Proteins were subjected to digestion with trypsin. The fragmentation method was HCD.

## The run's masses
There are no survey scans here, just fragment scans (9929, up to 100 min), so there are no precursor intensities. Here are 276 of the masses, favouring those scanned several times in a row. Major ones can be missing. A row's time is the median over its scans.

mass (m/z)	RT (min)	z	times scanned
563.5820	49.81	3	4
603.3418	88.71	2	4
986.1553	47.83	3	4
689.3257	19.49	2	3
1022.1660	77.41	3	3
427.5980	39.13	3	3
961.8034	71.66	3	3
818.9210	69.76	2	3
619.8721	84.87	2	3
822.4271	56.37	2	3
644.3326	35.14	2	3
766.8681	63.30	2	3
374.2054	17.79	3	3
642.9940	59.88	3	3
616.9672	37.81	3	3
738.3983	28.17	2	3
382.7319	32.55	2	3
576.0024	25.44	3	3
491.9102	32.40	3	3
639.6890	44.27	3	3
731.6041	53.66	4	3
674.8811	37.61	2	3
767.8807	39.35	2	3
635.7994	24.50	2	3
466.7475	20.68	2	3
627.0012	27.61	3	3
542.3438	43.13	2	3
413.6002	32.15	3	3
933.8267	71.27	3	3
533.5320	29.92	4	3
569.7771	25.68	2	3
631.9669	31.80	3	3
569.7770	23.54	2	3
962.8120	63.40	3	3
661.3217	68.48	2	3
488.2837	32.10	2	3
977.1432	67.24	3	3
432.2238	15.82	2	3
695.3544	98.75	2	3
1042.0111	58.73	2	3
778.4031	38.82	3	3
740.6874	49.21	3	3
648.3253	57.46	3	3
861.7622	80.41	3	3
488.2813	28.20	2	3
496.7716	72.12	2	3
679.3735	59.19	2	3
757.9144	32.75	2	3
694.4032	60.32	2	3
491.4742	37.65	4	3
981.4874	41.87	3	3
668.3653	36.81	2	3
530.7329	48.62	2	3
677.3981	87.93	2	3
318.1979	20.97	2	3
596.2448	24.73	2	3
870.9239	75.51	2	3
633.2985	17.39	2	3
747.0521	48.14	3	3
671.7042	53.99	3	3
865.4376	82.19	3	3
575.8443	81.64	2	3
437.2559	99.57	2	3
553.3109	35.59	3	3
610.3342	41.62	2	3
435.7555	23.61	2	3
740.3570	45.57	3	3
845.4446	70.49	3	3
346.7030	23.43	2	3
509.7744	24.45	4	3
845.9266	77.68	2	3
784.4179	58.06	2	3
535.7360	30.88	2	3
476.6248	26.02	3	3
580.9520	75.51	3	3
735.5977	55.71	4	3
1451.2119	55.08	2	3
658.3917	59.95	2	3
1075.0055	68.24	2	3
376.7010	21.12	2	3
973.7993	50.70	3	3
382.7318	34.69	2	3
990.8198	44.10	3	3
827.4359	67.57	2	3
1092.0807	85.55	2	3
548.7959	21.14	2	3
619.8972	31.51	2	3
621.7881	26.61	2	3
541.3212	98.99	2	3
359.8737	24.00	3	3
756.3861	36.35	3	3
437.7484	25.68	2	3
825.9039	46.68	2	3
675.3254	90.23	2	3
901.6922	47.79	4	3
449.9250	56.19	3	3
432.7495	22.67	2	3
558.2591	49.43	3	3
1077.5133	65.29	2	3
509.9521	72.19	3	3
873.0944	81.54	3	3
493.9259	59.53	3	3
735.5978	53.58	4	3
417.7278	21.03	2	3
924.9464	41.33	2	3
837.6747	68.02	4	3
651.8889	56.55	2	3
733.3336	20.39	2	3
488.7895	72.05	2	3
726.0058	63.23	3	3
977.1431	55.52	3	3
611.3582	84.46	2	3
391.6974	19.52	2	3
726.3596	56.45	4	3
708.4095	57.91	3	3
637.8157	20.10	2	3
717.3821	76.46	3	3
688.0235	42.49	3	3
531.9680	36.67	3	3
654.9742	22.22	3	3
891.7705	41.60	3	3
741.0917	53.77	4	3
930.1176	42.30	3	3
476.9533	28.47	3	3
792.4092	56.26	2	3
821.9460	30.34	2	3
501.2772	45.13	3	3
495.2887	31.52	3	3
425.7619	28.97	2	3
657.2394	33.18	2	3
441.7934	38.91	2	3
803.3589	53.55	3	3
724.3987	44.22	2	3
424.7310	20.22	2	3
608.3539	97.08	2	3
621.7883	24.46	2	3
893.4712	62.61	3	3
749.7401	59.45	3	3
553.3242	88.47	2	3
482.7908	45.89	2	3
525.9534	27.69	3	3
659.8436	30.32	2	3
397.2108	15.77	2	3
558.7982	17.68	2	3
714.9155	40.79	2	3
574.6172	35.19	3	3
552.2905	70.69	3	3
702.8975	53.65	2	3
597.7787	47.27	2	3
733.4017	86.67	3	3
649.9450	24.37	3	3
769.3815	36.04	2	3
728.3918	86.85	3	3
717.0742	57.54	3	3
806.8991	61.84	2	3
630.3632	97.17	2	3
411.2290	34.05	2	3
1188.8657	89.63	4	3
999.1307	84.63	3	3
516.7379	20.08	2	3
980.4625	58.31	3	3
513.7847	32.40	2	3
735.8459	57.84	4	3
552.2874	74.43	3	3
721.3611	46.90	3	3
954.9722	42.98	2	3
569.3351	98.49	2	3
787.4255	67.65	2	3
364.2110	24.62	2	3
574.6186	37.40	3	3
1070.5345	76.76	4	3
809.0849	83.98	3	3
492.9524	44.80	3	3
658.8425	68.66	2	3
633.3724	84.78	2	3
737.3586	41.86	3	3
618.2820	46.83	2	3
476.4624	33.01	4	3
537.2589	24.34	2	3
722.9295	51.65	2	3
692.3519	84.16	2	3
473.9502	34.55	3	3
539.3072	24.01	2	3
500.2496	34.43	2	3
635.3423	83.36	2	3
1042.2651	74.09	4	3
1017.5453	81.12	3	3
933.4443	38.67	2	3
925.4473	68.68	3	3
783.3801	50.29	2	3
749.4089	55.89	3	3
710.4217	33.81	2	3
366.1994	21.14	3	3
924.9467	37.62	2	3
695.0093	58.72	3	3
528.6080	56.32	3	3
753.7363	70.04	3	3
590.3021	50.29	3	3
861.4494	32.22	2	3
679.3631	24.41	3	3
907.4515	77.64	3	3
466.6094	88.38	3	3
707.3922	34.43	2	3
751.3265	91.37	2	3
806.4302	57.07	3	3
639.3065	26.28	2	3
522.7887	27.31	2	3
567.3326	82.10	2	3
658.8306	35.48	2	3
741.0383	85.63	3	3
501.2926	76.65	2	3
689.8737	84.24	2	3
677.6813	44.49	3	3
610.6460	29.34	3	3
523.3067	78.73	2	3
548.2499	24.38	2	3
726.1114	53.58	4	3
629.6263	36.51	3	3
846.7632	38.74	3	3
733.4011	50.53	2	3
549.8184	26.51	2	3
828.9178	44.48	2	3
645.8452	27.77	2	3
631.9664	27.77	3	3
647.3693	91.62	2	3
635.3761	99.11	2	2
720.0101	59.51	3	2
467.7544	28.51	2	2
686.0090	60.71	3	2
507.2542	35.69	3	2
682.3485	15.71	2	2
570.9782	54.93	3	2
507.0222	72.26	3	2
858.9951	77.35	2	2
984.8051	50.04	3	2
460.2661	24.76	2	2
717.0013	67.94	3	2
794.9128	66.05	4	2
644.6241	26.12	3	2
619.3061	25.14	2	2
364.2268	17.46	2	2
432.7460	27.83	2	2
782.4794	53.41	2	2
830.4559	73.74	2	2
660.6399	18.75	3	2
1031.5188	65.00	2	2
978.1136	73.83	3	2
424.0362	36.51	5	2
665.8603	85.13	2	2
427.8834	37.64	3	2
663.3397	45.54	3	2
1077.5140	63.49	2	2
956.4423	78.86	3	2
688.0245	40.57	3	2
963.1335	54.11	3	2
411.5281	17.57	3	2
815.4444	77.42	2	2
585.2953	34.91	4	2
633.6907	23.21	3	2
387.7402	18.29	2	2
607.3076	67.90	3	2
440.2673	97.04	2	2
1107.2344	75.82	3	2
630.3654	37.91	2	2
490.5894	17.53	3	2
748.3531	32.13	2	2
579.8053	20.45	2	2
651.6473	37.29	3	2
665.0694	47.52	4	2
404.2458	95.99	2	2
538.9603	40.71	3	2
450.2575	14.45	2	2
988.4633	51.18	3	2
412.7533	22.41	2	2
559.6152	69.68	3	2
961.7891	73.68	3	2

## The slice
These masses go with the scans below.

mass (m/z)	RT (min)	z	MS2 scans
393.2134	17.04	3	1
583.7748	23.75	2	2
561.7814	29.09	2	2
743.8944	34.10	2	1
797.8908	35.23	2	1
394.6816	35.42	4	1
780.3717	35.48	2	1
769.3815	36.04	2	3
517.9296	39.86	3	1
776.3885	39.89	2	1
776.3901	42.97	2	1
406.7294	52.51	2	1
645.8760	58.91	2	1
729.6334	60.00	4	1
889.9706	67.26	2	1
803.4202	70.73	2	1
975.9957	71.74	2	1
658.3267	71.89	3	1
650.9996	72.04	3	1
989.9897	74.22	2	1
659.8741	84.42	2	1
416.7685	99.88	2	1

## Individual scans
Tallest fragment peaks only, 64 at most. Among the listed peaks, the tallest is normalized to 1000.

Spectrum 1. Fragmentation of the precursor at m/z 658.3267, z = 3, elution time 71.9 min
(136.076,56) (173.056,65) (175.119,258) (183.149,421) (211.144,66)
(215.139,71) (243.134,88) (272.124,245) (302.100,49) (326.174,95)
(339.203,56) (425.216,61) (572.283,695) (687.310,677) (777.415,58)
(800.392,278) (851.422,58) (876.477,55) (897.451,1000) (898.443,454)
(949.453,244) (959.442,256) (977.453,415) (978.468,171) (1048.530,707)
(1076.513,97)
Shortlist:
1. GDVIELPSGSVPIDFSYR, carrying a sodium ion in place of a proton (+21.982 Da) at an undetermined site (confidence 90%)
Peak labels: 136.076 [imm. Y], 173.056 [b2], 175.119 [y1], 183.149 [int(LP-CO)], 211.144 [int(LP)], 272.124 [b3], 326.174 [int(PID)], 425.216 [y3], 572.283 [y4], 687.310 [y5], 800.392 [y6], 851.422 [y15^2], 897.451 [y7], 949.453 [y17-H2O^2], 959.442 [b10-H2O], 977.453 [b10], 1048.530 [a11], 1076.513 [b11]

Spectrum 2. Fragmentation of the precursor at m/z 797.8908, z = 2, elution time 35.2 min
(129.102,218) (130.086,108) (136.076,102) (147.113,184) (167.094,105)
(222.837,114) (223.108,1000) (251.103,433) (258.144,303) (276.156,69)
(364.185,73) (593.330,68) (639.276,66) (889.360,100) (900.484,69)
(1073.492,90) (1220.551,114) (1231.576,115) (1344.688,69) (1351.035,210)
Shortlist:
1. SYLSDEH[Carbamidomethyl]IAFVEK (confidence 70%)
2. something unlisted (confidence 30%)
Peak labels: 129.102 [y1-H2O], 130.086 [y1-NH3], 136.076 [imm. Y], 147.113 [y1], 223.108 [a2], 251.103 [b2], 258.144 [y2-H2O], 276.156 [y2], 364.185 [b3], 593.330 [y5], 889.360 [b7], 900.484 [y7], 1073.492 [b9], 1220.551 [b10], 1231.576 [y10], 1344.688 [y11]

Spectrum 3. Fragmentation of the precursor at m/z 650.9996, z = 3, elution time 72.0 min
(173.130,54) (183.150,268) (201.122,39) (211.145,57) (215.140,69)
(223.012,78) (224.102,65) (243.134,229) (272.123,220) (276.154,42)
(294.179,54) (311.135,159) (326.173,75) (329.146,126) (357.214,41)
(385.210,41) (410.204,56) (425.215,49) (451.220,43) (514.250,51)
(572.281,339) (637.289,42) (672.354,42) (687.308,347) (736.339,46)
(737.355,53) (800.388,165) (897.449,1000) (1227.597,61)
Against scan 1, this peptide measures about 21.98 Da lighter. The peaks in common include that scan's b3, y3, y4, y5, y6 and y7.
Shortlist:
1. GDVIELPSGSVPIDFSYR (confidence 99%)
Peak labels: 183.150 [int(LP-CO)], 211.145 [int(LP)], 215.140 [int(IE-CO)], 243.134 [int(IE)], 272.123 [b3], 326.173 [int(PID)], 329.146 [int(PSGS)], 357.214 [a4], 385.210 [b4], 425.215 [y3], 514.250 [b5], 572.281 [y4], 687.308 [y5], 800.388 [y6], 897.449 [y7], 1227.597 [y11]

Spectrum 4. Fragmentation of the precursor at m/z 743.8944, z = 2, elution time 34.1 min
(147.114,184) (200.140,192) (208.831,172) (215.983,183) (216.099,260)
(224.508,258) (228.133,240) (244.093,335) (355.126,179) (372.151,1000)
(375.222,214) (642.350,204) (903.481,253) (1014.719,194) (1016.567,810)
Shortlist:
1. NEQVLTAEQVIDK (confidence 99%)
Peak labels: 147.114 [y1], 200.140 [int(QV-CO)], 216.099 [a2], 228.133 [int(QV)], 244.093 [b2], 355.126 [b3-NH3], 372.151 [b3], 375.222 [y3], 903.481 [y8], 1016.567 [y9]

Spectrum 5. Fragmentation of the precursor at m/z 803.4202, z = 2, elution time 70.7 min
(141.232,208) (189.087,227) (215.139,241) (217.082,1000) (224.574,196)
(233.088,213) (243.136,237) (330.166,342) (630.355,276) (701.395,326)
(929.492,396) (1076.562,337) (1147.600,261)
Shortlist:
1. SELEAFEVALENVR (confidence 90%)
Peak labels: 189.087 [a2], 215.139 [int(EL-CO)], 217.082 [b2], 243.136 [int(EL)], 330.166 [b3], 630.355 [y5], 701.395 [y6], 929.492 [y8], 1076.562 [y9], 1147.600 [y10]

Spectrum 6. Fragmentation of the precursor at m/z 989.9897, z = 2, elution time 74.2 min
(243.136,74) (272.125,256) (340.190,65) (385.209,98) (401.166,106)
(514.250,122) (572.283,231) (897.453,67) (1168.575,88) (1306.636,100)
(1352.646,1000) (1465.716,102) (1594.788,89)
Shortlist:
1. GDVIELPSGS[Formyl]VPIDFSYR (confidence 35%)
2. GDVIELPS[Formyl]GSVPIDFSYR (confidence 5%)
3. something unlisted (confidence 60%)
These differ only in where the modification sits.
Peak labels (best match): 243.136 [int(IE)], 272.125 [b3], 340.190 [int(ELP)], 385.209 [b4], 514.250 [b5], 572.283 [y4], 897.453 [y7], 1168.575 [y10], 1352.646 [y12], 1465.716 [y13], 1594.788 [y14]

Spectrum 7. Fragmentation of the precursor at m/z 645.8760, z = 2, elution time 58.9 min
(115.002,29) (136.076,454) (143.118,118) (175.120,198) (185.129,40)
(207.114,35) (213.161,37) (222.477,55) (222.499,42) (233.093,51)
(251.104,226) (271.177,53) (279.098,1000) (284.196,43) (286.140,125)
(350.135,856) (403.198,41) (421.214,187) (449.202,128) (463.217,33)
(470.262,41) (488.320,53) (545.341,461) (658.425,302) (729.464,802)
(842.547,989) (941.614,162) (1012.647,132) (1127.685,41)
Shortlist:
1. YDAVIALGTVIR (confidence 99%)
Peak labels: 136.076 [imm. Y], 175.120 [y1], 185.129 [int(IA)], 213.161 [int(VI)], 251.104 [a2], 271.177 [y2-NH3], 279.098 [b2], 284.196 [int(AVI)], 286.140 [int(DAV)], 350.135 [b3], 449.202 [b4], 488.320 [y4], 545.341 [y5], 658.425 [y6], 729.464 [y7], 842.547 [y8], 941.614 [y9], 1012.647 [y10], 1127.685 [y11]

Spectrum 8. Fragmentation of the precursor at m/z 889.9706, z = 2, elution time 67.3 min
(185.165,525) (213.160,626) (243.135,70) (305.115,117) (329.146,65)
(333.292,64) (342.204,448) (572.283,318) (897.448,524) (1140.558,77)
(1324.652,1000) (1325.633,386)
Against scan 3, the neutral mass is about 172.05 Da lighter. The peaks in common include that scan's y4 and y7. Moved by the same mass: that scan's b4 to 213.160 (b2 here), b5 to 342.204 (b3 here).
Shortlist:
1. VIELPSGSVPIDFSYR (confidence 90%)
Peak labels: 185.165 [a2], 213.160 [b2], 243.135 [int(IE)], 329.146 [int(PSGS)], 342.204 [b3], 572.283 [y4], 897.448 [y7], 1324.652 [y12]

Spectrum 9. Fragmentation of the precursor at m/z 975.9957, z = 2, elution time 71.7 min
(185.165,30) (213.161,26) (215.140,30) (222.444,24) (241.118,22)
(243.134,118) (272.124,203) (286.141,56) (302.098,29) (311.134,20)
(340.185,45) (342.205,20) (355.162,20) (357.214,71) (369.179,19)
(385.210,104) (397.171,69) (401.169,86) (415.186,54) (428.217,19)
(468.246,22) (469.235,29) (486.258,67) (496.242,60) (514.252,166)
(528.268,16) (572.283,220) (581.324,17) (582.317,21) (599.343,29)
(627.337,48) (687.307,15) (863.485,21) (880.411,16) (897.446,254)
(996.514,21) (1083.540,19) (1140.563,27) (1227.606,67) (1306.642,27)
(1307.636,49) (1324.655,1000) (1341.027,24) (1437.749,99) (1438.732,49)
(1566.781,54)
The same neutral mass as scan 3, in a different charge state and at about the same time. Recurring here: that scan's b3, b4, b5, y4, y5, y7 and y11.
Shortlist:
1. GDVIELPSGSVPIDFSYR (confidence 99%)
Peak labels: 185.165 [int(VI-CO)], 213.161 [int(VI)], 215.140 [int(IE-CO)], 243.134 [int(IE)], 272.124 [b3], 340.185 [int(ELP)], 342.205 [int(VIE)], 357.214 [a4], 385.210 [b4], 428.217 [int(PSGSV)], 486.258 [a5], 496.242 [b5-H2O], 514.252 [b5], 572.283 [y4], 599.343 [a6], 627.337 [b6], 687.307 [y5], 880.411 [y7-NH3], 897.446 [y7], 996.514 [y8], 1083.540 [y9], 1140.563 [y10], 1227.606 [y11], 1306.642 [y12-H2O], 1307.636 [y12-NH3], 1324.655 [y12], 1437.749 [y13], 1566.781 [y14]

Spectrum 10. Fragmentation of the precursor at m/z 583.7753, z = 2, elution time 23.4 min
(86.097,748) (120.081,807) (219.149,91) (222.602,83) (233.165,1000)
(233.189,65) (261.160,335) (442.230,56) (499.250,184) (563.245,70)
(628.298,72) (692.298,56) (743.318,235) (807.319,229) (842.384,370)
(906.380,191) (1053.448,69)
Shortlist:
1. IFVDEGPS[Formyl]M[Oxidation]K (confidence 85%)
2. something unlisted (confidence 15%)
Peak labels: 86.097 [imm. L/I], 120.081 [imm. F], 233.165 [a2], 261.160 [b2], 442.230 [y4-CH4SO], 499.250 [y5-CH4SO], 563.245 [y5], 692.298 [y6], 743.318 [y7-CH4SO], 807.319 [y7], 842.384 [y8-CH4SO], 906.380 [y8], 1053.448 [y9]

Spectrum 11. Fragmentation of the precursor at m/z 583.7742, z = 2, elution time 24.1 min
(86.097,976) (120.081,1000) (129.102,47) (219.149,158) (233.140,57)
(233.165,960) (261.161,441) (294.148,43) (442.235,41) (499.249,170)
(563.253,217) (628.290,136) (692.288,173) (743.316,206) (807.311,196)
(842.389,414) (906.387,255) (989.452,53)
The same precursor as scan 10. Recurring here: scan 10's b2, y5, y6, y7 and y8.
Shortlist:
1. IFVDEGPS[Formyl]M[Oxidation]K (confidence 85%)
2. something unlisted (confidence 15%)
Peak labels: 86.097 [imm. L/I], 120.081 [imm. F], 129.102 [y1-H2O], 233.165 [a2], 261.161 [b2], 294.148 [y2], 499.249 [y5-CH4SO], 563.253 [y5], 628.290 [y6-CH4SO], 692.288 [y6], 743.316 [y7-CH4SO], 807.311 [y7], 842.389 [y8-CH4SO], 906.387 [y8], 989.452 [y9-CH4SO]

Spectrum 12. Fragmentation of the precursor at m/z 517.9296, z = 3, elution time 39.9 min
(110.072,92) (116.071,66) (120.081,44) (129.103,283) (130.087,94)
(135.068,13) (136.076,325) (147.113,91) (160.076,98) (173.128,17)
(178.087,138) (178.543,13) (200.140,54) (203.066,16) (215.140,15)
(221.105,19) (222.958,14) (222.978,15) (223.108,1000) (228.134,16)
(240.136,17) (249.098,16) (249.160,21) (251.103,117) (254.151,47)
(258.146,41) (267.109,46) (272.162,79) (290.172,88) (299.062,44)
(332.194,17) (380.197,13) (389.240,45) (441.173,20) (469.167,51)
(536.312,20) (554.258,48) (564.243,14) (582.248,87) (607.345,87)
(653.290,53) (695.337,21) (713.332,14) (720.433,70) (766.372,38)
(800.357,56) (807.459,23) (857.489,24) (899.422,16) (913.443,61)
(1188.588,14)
Shortlist:
1. SYLSDEHIAFVE[Methyl]K (confidence 90%)
Peak labels: 110.072 [imm. H], 120.081 [imm. F], 129.103 [y1-H2O], 130.087 [y1-NH3], 136.076 [imm. Y], 147.113 [y1], 203.066 [int(SD)], 223.108 [a2], 249.098 [int(EH-H2O)], 251.103 [b2], 267.109 [int(EH)], 272.162 [y2-H2O], 290.172 [y2], 389.240 [y3], 469.167 [int(SDEH)], 536.312 [y4], 607.345 [y5], 720.433 [y6], 857.489 [y7], 1188.588 [y10]

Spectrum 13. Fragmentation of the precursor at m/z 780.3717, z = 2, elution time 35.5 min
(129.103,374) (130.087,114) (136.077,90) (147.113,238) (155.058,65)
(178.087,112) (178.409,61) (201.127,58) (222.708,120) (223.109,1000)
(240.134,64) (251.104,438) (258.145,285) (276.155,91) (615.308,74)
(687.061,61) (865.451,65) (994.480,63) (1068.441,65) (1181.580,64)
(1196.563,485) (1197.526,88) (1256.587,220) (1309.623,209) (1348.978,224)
Compared with scan 12, this peptide measures about 7.96 Da heavier. Shared peaks include scan 12's b2 and y1. Moved by the same mass: that scan's y5 to 615.308, y7 to 865.451, y10 to 1196.563.
Shortlist:
1. SYLSDEHIAFVEK plus a sodium ion in place of a proton (+21.982 Da), site not determined (confidence 90%)
Peak labels: 129.103 [y1-H2O], 130.087 [y1-NH3], 136.077 [imm. Y], 147.113 [y1], 223.109 [a2], 251.104 [b2], 615.308 [y5], 865.451 [y7], 994.480 [y8], 1196.563 [y10], 1309.623 [y11]

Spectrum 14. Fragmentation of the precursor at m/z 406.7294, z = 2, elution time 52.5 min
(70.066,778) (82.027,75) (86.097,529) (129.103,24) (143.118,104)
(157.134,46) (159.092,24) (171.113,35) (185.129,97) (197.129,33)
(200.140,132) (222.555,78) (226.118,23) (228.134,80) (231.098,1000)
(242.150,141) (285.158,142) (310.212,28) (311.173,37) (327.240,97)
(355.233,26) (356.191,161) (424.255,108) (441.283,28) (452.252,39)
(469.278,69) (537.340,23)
Shortlist:
1. IAGINIPD (confidence 98%)
Peak labels: 70.066 [imm. P], 86.097 [imm. L/I], 143.118 [int(GI-CO)], 157.134 [a2], 171.113 [int(GI)], 185.129 [b2], 200.140 [int(IN-CO)], 228.134 [int(IN)], 231.098 [y2], 242.150 [b3], 285.158 [int(GIN)], 327.240 [a4], 355.233 [b4], 356.191 [int(AGIN)], 441.283 [a5], 452.252 [b5-NH3], 469.278 [b5]

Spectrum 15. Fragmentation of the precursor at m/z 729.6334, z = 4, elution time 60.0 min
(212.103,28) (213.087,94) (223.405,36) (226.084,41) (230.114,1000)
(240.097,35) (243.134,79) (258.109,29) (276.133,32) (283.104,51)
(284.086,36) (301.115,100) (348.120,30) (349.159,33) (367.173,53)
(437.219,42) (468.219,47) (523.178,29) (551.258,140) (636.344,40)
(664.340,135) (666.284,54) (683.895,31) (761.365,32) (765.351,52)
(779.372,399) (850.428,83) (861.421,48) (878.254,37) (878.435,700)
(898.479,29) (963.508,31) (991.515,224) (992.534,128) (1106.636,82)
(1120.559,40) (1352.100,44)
Shortlist: no peptide assigned

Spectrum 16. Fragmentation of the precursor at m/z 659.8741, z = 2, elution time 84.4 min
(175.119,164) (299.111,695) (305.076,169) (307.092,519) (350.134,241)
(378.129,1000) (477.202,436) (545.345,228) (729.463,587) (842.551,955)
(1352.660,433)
Against scan 7, the neutral mass is about 28.00 Da heavier. The peaks in common include that scan's y1, y5, y7 and y8. Shifted by that mass: scan 7's b2 to 307.092, b3 to 378.129, b4 to 477.202.
Shortlist:
1. [Formyl]-YDAVIALGTVIR (confidence 90%)
Peak labels: 175.119 [y1], 307.092 [b2], 350.134 [a3], 378.129 [b3], 477.202 [b4], 545.345 [y5], 729.463 [y7], 842.551 [y8]

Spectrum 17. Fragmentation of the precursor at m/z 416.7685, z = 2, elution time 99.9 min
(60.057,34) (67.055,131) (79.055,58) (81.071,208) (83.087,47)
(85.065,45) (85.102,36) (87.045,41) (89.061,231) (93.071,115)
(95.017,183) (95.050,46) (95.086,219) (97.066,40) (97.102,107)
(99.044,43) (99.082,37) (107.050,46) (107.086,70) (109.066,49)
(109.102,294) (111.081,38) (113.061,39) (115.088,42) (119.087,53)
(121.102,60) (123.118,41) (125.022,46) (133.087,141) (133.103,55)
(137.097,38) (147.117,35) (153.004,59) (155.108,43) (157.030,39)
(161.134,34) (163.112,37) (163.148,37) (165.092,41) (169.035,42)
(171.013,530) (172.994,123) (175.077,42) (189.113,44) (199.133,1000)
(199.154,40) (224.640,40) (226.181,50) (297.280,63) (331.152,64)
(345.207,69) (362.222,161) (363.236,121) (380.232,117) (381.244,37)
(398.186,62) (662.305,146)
Shortlist: none found

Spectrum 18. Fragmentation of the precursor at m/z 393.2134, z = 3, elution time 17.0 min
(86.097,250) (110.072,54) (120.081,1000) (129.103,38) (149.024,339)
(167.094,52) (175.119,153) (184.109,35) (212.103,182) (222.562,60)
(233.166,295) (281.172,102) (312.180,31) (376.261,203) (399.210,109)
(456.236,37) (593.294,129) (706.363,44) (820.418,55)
Shortlist:
1. FLPNLH[Carbamidomethyl]SHR (confidence 70%)
2. something unlisted (confidence 30%)
Peak labels: 86.097 [imm. L/I], 110.072 [imm. H], 120.081 [imm. F], 175.119 [y1], 184.109 [int(PN-CO)], 212.103 [int(PN)], 233.166 [a2], 312.180 [y2], 399.210 [y3], 593.294 [y4], 820.418 [y6]

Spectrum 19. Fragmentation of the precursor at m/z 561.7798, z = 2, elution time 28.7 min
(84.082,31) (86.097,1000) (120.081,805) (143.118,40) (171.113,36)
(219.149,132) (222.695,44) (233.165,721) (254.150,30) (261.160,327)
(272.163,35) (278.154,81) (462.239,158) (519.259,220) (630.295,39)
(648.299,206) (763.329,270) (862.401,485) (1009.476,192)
Against scan 11, this peptide measures about 43.99 Da lighter. Recurring here: that scan's b2. Shifted by that mass: scan 11's y5 to 519.259, y6 to 648.299, y7 to 763.329, y8 to 862.401.
Shortlist:
1. IFVDEGPSMK (confidence 99%)
Peak labels: 84.082 [imm. K-NH3], 86.097 [imm. L/I], 120.081 [imm. F], 233.165 [a2], 261.160 [b2], 278.154 [y2], 462.239 [y4], 519.259 [y5], 630.295 [y6-H2O], 648.299 [y6], 763.329 [y7], 862.401 [y8], 1009.476 [y9]

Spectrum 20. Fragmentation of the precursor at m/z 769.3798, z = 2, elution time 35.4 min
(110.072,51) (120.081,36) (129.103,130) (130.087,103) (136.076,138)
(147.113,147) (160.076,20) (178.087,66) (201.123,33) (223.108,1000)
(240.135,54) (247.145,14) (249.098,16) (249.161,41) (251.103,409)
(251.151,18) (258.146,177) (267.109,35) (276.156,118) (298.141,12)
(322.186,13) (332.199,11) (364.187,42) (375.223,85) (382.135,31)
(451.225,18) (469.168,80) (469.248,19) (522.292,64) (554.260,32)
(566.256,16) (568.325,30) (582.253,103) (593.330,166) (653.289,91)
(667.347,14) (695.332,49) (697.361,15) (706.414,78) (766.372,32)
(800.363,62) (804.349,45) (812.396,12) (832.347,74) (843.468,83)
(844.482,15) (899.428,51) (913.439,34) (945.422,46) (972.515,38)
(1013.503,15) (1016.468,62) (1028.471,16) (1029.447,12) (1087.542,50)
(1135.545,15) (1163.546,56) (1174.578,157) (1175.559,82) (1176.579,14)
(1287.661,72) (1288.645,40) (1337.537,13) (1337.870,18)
Against scan 12, the neutral mass is about 14.02 Da lighter. Shared peaks include that scan's b2 and y1. Shifted by that mass: that scan's y2 to 276.156, y3 to 375.223, y4 to 522.292, y5 to 593.330, y6 to 706.414.
Shortlist:
1. SYLSDEHIAFVEK (confidence 99%)
Peak labels: 110.072 [imm. H], 120.081 [imm. F], 129.103 [y1-H2O], 130.087 [y1-NH3], 136.076 [imm. Y], 147.113 [y1], 201.123 [int(LS)], 223.108 [a2], 247.145 [int(FV)], 249.098 [int(EH-H2O)], 251.103 [b2], 251.151 [int(HI)], 258.146 [y2-H2O], 267.109 [int(EH)], 276.156 [y2], 322.186 [int(HIA)], 332.199 [int(IAF)], 364.187 [b3], 375.223 [y3], 382.135 [int(DEH)], 451.225 [b4], 469.168 [int(SDEH)], 522.292 [y4], 593.330 [y5], 706.414 [y6], 804.349 [a7], 832.347 [b7], 843.468 [y7], 945.422 [b8], 972.515 [y8], 1016.468 [b9], 1087.542 [y9], 1135.545 [a10], 1163.546 [b10], 1174.578 [y10], 1287.661 [y11]

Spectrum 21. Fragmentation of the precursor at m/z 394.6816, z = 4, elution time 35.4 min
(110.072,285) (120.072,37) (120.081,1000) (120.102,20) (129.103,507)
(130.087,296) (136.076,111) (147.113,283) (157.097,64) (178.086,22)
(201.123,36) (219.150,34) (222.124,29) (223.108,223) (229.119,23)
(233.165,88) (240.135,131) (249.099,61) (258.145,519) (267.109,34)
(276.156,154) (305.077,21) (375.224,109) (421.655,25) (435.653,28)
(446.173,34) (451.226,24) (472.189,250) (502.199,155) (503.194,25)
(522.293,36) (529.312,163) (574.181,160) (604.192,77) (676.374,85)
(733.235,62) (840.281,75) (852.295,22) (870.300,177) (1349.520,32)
Against scan 20, the neutral mass is about 37.95 Da heavier. Shared peaks include that scan's y1, y2, y3 and y4. Shifted by that mass: scan 20's b7 to 870.300.
Shortlist:
1. SYLSDEHIAFVEK, carrying a calcium ion in place of two protons (+37.947 Da) at an undetermined site (confidence 90%)
Peak labels: 110.072 [imm. H], 120.081 [imm. F], 129.103 [y1-H2O], 130.087 [y1-NH3], 136.076 [imm. Y], 147.113 [y1], 201.123 [int(LS)], 223.108 [a2], 229.119 [int(VE)], 249.099 [int(EH-H2O)], 258.145 [y2-H2O], 267.109 [int(EH)], 276.156 [y2], 375.224 [y3], 435.653 [b7^2], 522.293 [y4], 604.192 [b5], 733.235 [b6], 852.295 [b7-H2O], 870.300 [b7]

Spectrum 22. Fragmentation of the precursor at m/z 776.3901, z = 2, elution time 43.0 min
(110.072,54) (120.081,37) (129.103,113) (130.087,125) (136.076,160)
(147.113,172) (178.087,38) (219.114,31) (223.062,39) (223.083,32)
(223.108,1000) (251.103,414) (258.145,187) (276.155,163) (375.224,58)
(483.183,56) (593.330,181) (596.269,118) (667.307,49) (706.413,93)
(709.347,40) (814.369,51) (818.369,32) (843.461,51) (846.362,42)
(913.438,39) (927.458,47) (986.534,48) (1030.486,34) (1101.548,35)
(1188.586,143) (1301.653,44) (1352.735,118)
Same neutral mass as scan 12, in a different charge state, but 3 min later. A modification may sit on another residue here, which would move the fragments between the two sites. Shared peaks include that scan's b2, y1 and y10.
Shortlist:
1. SYLSDE[Methyl]HIAFVEK (confidence 90%)
Peak labels: 110.072 [imm. H], 120.081 [imm. F], 129.103 [y1-H2O], 130.087 [y1-NH3], 136.076 [imm. Y], 147.113 [y1], 219.114 [int(AF)], 223.108 [a2], 251.103 [b2], 258.145 [y2-H2O], 276.155 [y2], 375.224 [y3], 483.183 [int(SDE[Methyl]H)], 593.330 [y5], 706.413 [y6], 818.369 [a7], 843.461 [y7], 846.362 [b7], 986.534 [y8], 1030.486 [b9], 1101.548 [y9], 1188.586 [y10]

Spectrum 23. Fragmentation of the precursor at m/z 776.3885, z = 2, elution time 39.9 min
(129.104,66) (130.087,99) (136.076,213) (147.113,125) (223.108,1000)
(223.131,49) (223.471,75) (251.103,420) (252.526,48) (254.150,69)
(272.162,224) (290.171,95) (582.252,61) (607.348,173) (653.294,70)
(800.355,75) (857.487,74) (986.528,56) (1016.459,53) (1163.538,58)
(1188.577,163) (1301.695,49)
Same precursor as scan 22, but 3 min earlier. A modification may sit on another residue here, which would move the fragments between the two sites. The peaks in common include scan 22's b2, y1, y8 and y10.
Shortlist:
1. SYLSDEHIAFVE[Methyl]K (confidence 90%)
Peak labels: 129.104 [y1-H2O], 130.087 [y1-NH3], 136.076 [imm. Y], 147.113 [y1], 223.108 [a2], 251.103 [b2], 272.162 [y2-H2O], 290.171 [y2], 607.348 [y5], 857.487 [y7], 986.528 [y8], 1016.459 [b9], 1163.538 [b10], 1188.577 [y10]

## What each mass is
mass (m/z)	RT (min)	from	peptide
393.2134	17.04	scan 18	FLPNLH[Carbamidomethyl]SHR (uncertain)
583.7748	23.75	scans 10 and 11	IFVDEGPS[Formyl]M[Oxidation]K
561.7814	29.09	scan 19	IFVDEGPSMK
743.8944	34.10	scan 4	NEQVLTAEQVIDK
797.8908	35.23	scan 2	SYLSDEH[Carbamidomethyl]IAFVEK (uncertain)
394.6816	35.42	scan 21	SYLSDEHIAFVEK with a calcium ion in place of two protons (+37.947 Da) (unlocalised)
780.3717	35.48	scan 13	SYLSDEHIAFVEK + a sodium ion in place of a proton (+21.982 Da) (site open)
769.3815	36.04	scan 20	SYLSDEHIAFVEK
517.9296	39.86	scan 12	SYLSDEHIAFVE[Methyl]K
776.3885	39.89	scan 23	SYLSDEHIAFVE[Methyl]K
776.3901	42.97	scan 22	SYLSDE[Methyl]HIAFVEK
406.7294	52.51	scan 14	IAGINIPD
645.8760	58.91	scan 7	YDAVIALGTVIR
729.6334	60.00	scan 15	no label
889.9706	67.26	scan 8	VIELPSGSVPIDFSYR
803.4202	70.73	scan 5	SELEAFEVALENVR
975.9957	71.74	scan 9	GDVIELPSGSVPIDFSYR
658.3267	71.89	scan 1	GDVIELPSGSVPIDFSYR + a sodium ion in place of a proton (+21.982 Da) (site open)
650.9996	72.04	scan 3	GDVIELPSGSVPIDFSYR
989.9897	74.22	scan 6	GDVIELPSGS[Formyl]VPIDFSYR (only a guess)
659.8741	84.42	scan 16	[Formyl]-YDAVIALGTVIR
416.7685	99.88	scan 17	no label